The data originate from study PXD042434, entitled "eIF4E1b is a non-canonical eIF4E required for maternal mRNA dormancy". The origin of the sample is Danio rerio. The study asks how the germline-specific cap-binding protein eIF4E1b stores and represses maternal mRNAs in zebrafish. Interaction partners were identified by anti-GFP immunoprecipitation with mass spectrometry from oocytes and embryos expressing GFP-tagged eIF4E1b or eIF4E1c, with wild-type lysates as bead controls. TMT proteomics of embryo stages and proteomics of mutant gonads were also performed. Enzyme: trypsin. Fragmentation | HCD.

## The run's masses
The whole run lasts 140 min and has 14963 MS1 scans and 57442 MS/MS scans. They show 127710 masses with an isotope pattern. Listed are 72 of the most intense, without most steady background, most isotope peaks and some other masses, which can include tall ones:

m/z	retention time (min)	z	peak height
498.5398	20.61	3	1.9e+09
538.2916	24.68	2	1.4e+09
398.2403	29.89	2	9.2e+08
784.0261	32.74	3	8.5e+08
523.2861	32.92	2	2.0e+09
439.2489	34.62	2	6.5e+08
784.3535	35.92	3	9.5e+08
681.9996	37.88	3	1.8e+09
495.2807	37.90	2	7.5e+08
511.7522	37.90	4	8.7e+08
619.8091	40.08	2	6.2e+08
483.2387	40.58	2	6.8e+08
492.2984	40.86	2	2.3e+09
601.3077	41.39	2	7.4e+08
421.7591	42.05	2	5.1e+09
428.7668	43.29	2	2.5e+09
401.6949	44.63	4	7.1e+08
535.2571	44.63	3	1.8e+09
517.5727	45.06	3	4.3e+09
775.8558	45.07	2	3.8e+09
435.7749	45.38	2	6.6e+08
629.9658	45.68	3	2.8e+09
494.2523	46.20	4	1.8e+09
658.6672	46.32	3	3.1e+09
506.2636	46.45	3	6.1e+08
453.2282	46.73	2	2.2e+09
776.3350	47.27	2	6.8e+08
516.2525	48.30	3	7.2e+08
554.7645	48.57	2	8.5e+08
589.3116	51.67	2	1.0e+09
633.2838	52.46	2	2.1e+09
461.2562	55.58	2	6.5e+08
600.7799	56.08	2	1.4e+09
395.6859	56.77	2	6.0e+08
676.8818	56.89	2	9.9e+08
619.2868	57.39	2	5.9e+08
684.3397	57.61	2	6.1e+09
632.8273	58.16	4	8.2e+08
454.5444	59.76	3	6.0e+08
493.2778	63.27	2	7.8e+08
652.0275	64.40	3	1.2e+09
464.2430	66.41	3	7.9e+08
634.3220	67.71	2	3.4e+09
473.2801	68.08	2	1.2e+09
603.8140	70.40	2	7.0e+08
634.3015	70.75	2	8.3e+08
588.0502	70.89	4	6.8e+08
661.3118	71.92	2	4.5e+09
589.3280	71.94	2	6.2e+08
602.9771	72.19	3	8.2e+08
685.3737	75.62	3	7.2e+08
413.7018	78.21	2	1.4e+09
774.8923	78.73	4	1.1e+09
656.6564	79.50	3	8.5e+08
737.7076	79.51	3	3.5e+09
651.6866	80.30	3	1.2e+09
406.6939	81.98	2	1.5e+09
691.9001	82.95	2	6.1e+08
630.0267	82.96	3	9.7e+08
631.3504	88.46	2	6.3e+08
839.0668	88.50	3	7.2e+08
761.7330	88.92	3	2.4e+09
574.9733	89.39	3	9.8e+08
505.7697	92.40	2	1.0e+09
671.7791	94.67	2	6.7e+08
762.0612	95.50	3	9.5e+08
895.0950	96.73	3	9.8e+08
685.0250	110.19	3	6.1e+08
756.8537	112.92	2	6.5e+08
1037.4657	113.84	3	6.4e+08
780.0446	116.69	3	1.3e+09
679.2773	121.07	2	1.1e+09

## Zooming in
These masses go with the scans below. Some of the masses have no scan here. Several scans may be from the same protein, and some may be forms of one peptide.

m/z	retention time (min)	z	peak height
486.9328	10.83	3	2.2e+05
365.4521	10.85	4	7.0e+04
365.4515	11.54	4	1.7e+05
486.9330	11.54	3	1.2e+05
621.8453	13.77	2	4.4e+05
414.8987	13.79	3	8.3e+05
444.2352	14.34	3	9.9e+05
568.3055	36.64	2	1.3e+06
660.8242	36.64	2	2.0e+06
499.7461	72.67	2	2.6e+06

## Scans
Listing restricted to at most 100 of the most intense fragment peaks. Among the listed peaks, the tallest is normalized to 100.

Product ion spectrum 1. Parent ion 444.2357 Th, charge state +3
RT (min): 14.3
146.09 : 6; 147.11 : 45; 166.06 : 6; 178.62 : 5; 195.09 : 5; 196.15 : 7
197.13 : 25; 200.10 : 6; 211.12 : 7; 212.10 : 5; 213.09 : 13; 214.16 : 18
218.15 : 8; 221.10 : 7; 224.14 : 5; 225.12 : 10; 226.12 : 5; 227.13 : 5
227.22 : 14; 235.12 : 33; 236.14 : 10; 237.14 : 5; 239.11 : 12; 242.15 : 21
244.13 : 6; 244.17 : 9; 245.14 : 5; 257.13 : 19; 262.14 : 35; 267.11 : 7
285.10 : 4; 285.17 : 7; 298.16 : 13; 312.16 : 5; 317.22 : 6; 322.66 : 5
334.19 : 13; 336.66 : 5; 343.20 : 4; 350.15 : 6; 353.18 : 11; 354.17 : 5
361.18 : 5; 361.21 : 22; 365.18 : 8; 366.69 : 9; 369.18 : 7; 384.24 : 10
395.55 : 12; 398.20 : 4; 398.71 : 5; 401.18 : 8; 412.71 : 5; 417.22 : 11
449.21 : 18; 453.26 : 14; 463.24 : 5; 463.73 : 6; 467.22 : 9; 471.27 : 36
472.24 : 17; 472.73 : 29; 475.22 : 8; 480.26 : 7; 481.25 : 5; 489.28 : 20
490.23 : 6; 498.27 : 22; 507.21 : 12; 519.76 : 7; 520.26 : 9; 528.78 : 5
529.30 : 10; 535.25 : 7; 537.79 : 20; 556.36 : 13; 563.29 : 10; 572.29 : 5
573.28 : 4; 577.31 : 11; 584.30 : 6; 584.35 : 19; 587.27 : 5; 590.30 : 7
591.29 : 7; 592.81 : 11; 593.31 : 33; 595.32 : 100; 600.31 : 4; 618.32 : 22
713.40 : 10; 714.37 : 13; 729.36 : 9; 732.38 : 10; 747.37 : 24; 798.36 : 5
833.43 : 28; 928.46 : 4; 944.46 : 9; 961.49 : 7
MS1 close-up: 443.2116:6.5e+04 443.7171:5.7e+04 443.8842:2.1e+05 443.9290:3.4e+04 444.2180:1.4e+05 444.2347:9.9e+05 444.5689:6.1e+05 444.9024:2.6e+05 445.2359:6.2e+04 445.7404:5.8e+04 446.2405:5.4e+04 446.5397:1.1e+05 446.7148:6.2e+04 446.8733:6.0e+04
Top hit: GAQLQTHPHVDK (99%)
Protein: Coatomer subunit delta (arcn1b, Q7ZU89)
Fragment annotation: 595.32 y5; 147.11 y1; 262.14 y2; 235.12 internal HP; 593.31 y10-NH3(2+); 472.73 y8-NH3(2+); 833.43 b8; 361.21 y3; 498.27 b5; 242.15 internal QL; 537.79 y9(2+); 257.13 b3; 449.21 internal PHVD; 214.16 internal QL-CO; 472.24 y8-H2O(2+); 334.19 internal PHV; 714.37 y6-H2O; 298.16 y5(2+); 239.11 b3-H2O; 592.81 y10-H2O(2+); 353.18 b4-NH3; 577.31 y5-H2O; 417.22 b8(2+); 732.38 y6; 366.69 y6(2+); 944.46 y8-NH3; 961.49 y8; 480.26 b5-H2O; 244.13 y2-H2O; 200.10 internal AQ; 481.25 y8(2+); 237.14 internal HV; 343.20 y3-H2O

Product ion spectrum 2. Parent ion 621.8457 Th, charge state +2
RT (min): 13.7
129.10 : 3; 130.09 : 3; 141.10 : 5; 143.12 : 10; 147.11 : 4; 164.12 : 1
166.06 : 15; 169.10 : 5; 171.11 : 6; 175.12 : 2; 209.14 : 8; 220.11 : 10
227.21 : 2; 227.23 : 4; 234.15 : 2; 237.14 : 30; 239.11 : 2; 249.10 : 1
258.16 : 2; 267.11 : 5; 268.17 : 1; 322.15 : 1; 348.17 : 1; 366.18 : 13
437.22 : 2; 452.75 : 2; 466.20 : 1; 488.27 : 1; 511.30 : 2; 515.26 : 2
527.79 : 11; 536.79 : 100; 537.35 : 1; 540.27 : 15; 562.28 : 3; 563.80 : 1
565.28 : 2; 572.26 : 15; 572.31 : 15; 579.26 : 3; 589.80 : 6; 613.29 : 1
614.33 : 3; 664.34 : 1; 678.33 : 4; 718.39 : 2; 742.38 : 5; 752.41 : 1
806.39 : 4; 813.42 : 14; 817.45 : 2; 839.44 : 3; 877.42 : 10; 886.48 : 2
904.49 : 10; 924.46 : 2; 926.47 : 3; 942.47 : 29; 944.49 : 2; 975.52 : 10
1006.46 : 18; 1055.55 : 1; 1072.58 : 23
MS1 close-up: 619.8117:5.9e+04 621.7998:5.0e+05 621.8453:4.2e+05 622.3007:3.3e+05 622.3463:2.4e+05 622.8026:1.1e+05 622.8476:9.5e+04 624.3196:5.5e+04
Top hit: VAPASVRPSGSSK (99%)
Protein: Coatomer subunit delta (arcn1b, Q7ZU89)
Fragment annotation: 536.79 y11(2+); 1072.58 y11; 572.31 y12(2+); 527.79 y11-H2O(2+); 143.12 a2; 975.52 y10; 904.49 y9; 171.11 b2; 141.10 internal AP-CO; 169.10 internal AP; 147.11 y1; 129.10 y1-H2O; 130.09 y1-NH3; 562.28 y6; 718.39 y7; 817.45 y8; 511.30 internal PASVR; 234.15 y2; 886.48 y9-H2O; 452.75 y9(2+); 1055.55 y11-NH3; 488.27 y10(2+); 268.17 b3
Apparently also in the isolation window: VHEAQVQEM[+15.9949]R (2+, m/z 621.80): 175.12 y1; 237.14 b2; 322.15 y2; 366.18 b3; 437.22 b4; 565.28 b5; 579.26 y4; 664.34 b6; 678.33 y5; 806.39 y6; 877.42 y7; 1006.46 y8

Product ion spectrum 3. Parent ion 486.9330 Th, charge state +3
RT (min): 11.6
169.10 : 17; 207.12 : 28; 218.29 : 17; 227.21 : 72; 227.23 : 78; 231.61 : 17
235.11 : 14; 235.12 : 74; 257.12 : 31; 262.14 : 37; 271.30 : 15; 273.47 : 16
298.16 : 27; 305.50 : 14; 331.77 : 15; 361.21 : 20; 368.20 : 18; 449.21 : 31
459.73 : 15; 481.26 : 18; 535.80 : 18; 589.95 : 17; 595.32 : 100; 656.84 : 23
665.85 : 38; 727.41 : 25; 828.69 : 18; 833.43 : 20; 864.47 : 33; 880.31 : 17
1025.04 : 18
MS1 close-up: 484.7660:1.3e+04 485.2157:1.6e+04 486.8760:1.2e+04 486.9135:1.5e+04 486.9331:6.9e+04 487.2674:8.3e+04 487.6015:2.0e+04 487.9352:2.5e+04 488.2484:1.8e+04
Relative to scan 1, the neutral mass is about 128.09 Da heavier. Shared peaks include that scan's y2, y3, y5 and y5(2+).
Top hit: KGAQLQTHPHVDK (99%)
Protein: Coatomer subunit delta (arcn1b, Q7ZU89)
Fragment annotation: 595.32 y5; 235.12 internal HP; 665.85 y12(2+); 262.14 y2; 864.47 b8; 257.12 internal GAQ; 449.21 internal PHVD; 207.12 internal HP-CO; 298.16 y5(2+); 727.41 b7; 656.84 b12(2+); 833.43 y7; 361.21 y3; 368.20 b4-NH3; 169.10 b2-NH3

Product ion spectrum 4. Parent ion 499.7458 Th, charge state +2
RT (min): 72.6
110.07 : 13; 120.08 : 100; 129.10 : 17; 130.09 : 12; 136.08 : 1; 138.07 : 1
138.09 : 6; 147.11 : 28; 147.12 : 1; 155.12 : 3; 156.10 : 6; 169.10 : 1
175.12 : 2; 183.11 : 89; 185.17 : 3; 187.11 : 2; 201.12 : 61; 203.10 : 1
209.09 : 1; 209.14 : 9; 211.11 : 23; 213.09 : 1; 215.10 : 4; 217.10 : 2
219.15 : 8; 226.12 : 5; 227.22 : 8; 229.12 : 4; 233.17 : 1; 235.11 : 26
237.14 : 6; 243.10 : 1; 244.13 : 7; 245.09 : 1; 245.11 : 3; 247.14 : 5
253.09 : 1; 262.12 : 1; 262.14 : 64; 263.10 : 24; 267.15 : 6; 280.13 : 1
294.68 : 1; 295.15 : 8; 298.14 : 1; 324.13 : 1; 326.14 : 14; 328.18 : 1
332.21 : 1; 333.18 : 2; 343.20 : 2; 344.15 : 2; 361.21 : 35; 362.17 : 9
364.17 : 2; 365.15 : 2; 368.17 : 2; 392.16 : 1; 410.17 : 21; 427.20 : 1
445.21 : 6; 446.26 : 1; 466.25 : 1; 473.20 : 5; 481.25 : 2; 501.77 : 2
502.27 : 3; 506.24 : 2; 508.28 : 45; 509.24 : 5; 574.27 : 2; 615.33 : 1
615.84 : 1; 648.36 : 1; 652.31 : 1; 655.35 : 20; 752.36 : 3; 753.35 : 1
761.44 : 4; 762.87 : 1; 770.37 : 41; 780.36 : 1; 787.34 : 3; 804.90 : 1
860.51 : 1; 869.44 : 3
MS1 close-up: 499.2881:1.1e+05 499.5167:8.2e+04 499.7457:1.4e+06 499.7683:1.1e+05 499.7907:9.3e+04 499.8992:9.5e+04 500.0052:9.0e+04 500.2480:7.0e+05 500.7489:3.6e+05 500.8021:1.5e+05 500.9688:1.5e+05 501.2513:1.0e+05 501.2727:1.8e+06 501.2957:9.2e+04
Top hit: EVDFFVDK (99%)
Protein: Coatomer subunit delta (arcn1b, Q7ZU89)
Fragment annotation: 120.08 imm. F; 262.14 y2; 201.12 a2; 508.28 y4; 770.37 y6; 361.21 y3; 147.11 y1; 235.11 internal DF-CO; 263.10 internal DF; 211.11 b2-H2O; 410.17 internal DFF; 655.35 y5; 129.10 y1-H2O; 326.14 b3-H2O; 130.09 y1-NH3; 362.17 internal VDF; 295.15 internal FF; 219.15 internal FV-CO; 244.13 y2-H2O; 267.15 internal FF-CO; 247.14 internal FV; 473.20 b4-H2O; 509.24 internal VDFF; 229.12 b2; 215.10 internal VD; 245.11 y2-NH3; 752.36 y6-H2O; 869.44 y7; 343.20 y3-H2O; 187.11 internal VD-CO; 344.15 b3; 328.18 y5(2+); 753.35 y6-NH3

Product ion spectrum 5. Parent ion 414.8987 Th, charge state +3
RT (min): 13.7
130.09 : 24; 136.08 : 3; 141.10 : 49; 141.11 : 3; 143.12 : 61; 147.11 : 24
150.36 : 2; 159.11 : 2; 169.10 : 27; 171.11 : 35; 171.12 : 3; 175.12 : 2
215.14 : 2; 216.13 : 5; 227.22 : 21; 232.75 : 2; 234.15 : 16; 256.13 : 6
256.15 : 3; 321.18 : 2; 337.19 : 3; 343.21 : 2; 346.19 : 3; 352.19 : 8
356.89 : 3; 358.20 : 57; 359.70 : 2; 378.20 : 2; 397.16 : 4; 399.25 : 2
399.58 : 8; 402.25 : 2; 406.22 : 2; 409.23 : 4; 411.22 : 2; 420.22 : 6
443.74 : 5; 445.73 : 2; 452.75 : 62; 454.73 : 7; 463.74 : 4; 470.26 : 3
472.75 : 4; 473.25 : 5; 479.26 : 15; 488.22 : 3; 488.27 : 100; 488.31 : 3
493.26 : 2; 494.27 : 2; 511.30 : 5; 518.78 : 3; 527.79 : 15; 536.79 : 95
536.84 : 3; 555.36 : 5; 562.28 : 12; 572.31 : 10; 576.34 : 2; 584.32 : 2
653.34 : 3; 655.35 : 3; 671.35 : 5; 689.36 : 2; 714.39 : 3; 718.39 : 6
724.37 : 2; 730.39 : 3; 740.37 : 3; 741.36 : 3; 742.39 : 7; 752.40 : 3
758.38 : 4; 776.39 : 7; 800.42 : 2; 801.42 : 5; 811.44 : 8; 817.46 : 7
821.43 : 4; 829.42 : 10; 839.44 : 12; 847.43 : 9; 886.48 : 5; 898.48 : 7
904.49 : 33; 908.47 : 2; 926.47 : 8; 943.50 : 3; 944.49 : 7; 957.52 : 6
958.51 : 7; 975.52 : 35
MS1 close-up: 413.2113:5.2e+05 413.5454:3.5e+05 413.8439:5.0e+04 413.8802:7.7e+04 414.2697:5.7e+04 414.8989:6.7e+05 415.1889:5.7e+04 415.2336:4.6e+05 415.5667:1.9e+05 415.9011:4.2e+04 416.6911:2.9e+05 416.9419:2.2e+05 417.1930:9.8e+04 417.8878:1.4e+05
The same neutral mass as scan 2, in a different charge state and at about the same time. Recurring here: scan 2's y7, y8, y9, y9(2+), y10, y10(2+), y11(2+) and y12(2+).
Top hit: VAPASVRPSGSSK (99%)
Protein: Coatomer subunit delta (arcn1b, Q7ZU89)
Fragment annotation: 488.27 y10(2+); 536.79 y11(2+); 452.75 y9(2+); 143.12 a2; 358.20 y11(3+); 141.10 internal AP-CO; 171.11 b2; 975.52 y10; 904.49 y9; 169.10 internal AP; 130.09 y1-NH3; 147.11 y1; 234.15 y2; 527.79 y11-H2O(2+); 479.26 y10-H2O(2+); 562.28 y6; 572.31 y12(2+); 817.46 y8; 256.13 internal PAS; 718.39 y7; 957.52 y10-H2O; 511.30 internal PASVR; 443.74 y9-H2O(2+); 216.13 y2-H2O; 886.48 y9-H2O; 409.23 y8(2+); 378.20 y4; 343.21 internal SVR; 800.42 y8-NH3; 321.18 y3; 359.70 y7(2+)

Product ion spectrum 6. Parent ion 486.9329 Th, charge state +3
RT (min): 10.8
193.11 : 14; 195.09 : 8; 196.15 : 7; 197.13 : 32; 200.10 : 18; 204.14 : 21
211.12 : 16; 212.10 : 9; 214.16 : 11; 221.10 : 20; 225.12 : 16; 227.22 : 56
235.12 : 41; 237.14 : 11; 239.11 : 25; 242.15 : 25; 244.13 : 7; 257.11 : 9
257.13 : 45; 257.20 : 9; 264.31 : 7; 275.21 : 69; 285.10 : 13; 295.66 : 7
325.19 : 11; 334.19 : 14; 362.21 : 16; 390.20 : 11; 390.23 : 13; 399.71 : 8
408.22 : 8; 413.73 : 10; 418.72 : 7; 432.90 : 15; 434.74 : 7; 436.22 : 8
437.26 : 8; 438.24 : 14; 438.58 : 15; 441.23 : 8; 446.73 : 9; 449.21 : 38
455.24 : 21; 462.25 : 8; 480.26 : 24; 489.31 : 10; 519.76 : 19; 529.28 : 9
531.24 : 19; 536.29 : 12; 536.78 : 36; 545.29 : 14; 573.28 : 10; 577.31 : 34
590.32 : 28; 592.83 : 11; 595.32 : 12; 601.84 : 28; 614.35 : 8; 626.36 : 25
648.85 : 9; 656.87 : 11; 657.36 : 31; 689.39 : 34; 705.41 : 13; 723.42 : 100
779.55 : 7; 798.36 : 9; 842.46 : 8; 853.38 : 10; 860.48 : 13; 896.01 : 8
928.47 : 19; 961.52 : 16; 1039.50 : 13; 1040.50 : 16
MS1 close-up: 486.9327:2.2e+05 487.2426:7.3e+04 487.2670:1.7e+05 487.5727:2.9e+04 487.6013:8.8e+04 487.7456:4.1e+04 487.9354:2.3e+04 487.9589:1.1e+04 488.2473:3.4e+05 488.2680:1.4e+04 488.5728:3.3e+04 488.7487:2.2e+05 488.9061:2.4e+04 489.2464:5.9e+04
Against scan 1, this peptide measures about 128.09 Da heavier. The peaks in common include that scan's b3. Shifted by that mass, divided by the ion's charge: scan 1's y1 to 275.21 (y2 here), y2 to 390.23 (y3 here), y3 to 489.31 (y4 here), y5 to 723.42 (y6 here), y5(2+) to 362.21 (y6(2+) here).
Top hit: GAQLQTHPHVDKK (99%)
Protein: Coatomer subunit delta (arcn1b, Q7ZU89)
Fragment annotation: 723.42 y6; 275.21 y2; 257.13 b3; 449.21 internal PHVD; 536.78 y9-NH3(2+); 577.31 internal PHVDK; 657.36 y11-NH3(2+); 601.84 y10(2+); 626.36 y5; 239.11 b3-H2O; 480.26 b5-H2O; 961.52 y8; 362.21 y6(2+); 545.29 y9(2+); 334.19 internal PHV; 390.23 y3; 860.48 y7; 705.41 y6-H2O; 536.29 y9-H2O(2+); 656.87 y11-H2O(2+); 592.83 y10-H2O(2+); 489.31 y4; 257.20 y2-H2O; 842.46 y7-H2O

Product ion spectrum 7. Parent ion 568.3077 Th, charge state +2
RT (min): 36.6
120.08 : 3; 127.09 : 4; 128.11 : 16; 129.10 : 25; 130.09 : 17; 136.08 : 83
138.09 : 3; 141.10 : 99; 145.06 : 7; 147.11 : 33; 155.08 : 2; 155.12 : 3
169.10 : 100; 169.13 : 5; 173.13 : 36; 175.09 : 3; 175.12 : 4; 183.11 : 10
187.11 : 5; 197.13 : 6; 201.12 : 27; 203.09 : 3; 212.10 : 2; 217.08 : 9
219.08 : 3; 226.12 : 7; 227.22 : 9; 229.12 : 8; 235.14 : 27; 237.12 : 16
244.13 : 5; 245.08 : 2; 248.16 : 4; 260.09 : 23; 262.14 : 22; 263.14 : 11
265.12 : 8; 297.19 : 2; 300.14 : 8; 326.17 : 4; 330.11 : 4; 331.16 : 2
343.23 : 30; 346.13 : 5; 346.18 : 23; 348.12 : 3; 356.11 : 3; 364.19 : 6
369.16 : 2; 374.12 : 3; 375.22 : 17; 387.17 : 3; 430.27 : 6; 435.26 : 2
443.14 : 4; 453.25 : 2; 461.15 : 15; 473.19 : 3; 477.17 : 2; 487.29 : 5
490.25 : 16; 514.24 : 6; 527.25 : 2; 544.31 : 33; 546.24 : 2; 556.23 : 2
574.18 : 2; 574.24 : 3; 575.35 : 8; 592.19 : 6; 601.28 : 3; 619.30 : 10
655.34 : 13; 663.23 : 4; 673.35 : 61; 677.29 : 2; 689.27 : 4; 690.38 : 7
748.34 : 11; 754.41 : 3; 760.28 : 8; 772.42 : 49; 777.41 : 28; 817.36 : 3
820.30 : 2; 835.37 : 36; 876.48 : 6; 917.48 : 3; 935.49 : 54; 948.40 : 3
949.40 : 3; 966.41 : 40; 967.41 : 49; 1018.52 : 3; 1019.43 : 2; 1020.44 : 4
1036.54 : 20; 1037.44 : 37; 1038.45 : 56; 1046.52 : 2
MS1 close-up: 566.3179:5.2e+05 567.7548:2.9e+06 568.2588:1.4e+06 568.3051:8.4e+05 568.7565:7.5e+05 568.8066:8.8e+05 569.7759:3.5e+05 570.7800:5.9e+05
Top hit: VTYVEGGSPVK (90%)
Protein: Coatomer subunit delta (arcn1b, Q7ZU89)
Fragment annotation: 136.08 imm. Y; 673.35 y7; 935.49 y9; 772.42 y8; 173.13 a2; 544.31 y6; 147.11 y1; 343.23 y3; 201.12 b2; 235.14 y5-H2O(2+); 129.10 y1-H2O; 346.18 b3-H2O; 1036.54 y10; 130.09 y1-NH3; 655.34 y7-H2O; 183.11 b2-H2O; 364.19 b3; 430.27 y4; 487.29 y5; 754.41 y8-H2O; 917.48 y9-H2O; 1018.52 y10-H2O

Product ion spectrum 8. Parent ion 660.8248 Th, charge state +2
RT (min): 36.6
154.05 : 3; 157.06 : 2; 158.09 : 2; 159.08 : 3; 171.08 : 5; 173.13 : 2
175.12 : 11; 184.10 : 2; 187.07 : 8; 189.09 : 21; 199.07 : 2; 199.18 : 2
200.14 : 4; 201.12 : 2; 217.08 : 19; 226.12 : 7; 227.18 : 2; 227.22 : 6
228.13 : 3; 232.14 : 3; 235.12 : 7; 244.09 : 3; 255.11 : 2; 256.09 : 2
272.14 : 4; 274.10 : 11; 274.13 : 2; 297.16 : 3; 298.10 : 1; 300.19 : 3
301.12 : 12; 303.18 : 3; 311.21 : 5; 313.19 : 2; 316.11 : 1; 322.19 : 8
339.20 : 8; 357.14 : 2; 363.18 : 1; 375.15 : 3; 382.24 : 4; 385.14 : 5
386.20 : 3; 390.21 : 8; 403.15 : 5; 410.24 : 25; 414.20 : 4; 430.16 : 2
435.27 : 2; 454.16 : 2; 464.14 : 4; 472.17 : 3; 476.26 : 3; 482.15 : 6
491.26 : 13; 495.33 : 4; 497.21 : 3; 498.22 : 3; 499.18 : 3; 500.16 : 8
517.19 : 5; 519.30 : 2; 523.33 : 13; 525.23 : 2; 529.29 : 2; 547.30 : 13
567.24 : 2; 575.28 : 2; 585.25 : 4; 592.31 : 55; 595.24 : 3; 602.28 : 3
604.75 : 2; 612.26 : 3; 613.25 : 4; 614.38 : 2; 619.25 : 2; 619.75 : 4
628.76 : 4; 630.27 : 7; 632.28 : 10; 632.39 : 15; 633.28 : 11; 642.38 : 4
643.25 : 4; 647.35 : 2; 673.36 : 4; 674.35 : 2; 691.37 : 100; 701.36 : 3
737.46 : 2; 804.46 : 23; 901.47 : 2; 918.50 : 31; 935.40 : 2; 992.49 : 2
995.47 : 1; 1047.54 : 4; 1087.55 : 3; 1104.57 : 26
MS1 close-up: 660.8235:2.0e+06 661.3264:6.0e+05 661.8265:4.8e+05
Top hit: SEGENIVTTSAGR (99%)
Protein: Coatomer subunit delta (arcn1b, Q7ZU89)
Fragment annotation: 691.37 y7; 592.31 y6; 918.50 y9; 1104.57 y11; 804.46 y8; 189.09 a2; 217.08 b2; 491.26 y5; 301.12 internal GEN; 274.10 b3; 175.12 y1; 500.16 b5-NH3; 187.07 internal EG; 390.21 y4; 630.27 b6; 517.19 b5; 403.15 b4; 385.14 b4-H2O; 414.20 internal GENI; 1047.54 y10; 613.25 b6-NH3; 200.14 internal NI-CO; 673.36 y7-H2O; 244.09 internal EN; 602.28 a6; 612.26 b6-H2O; 303.18 y3; 228.13 internal NI; 159.08 internal SA; 232.14 y2; 1087.55 y11-NH3; 375.15 a4; 499.18 b5-H2O; 201.12 internal VT; 256.09 b3-H2O; 901.47 y9-NH3; 158.09 y1-NH3; 199.07 b2-H2O; 575.28 y6-NH3; 674.35 y7-NH3; 430.16 internal EGEN; 173.13 internal VT-CO; 316.11 internal EGE; 298.10 internal EGE-H2O

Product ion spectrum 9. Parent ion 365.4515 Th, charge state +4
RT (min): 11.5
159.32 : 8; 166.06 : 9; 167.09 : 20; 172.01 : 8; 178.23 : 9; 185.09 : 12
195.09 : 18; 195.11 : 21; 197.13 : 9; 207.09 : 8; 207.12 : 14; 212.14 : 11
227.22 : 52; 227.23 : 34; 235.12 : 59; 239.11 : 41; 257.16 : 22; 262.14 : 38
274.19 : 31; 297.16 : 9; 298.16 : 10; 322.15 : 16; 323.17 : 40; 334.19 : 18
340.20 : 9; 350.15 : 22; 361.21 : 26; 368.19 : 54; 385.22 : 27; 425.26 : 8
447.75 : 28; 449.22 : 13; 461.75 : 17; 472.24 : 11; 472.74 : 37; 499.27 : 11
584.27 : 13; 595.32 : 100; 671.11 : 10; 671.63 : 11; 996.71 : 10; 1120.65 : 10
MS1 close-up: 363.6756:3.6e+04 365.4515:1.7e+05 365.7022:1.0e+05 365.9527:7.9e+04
Same neutral mass as scan 3, in a different charge state and at about the same time. Recurring here: scan 3's y2, y3, y5 and y5(2+).
Top hit: KGAQLQTHPHVDK (90%)
Protein: Coatomer subunit delta (arcn1b, Q7ZU89)
Fragment annotation: 595.32 y5; 368.19 b4-NH3; 262.14 y2; 472.74 y8-NH3(2+); 385.22 b4; 361.21 y3; 257.16 b3; 334.19 internal PHV; 449.22 internal PHVD; 472.24 y8-H2O(2+); 298.16 y5(2+)

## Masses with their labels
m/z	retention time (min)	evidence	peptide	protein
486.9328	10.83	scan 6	GAQLQTHPHVDKK	arcn1b
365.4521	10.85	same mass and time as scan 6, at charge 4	GAQLQTHPHVDKK	arcn1b
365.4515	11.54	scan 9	KGAQLQTHPHVDK	arcn1b
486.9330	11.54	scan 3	KGAQLQTHPHVDK	arcn1b
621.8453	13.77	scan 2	VAPASVRPSGSSK	arcn1b
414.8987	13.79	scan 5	VAPASVRPSGSSK	arcn1b
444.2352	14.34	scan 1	GAQLQTHPHVDK	arcn1b
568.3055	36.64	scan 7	VTYVEGGSPVK	arcn1b
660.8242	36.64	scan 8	SEGENIVTTSAGR	arcn1b
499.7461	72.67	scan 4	EVDFFVDK	arcn1b

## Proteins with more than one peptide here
- Scans 1, 2, 3, 4, 5, 6, 7, 8 and 9: 7 peptides of Coatomer subunit delta (arcn1b, Q7ZU89). These scans cover residues 211-223, 233-240, 243-255, 322-335 and 487-497 of its 512 residues.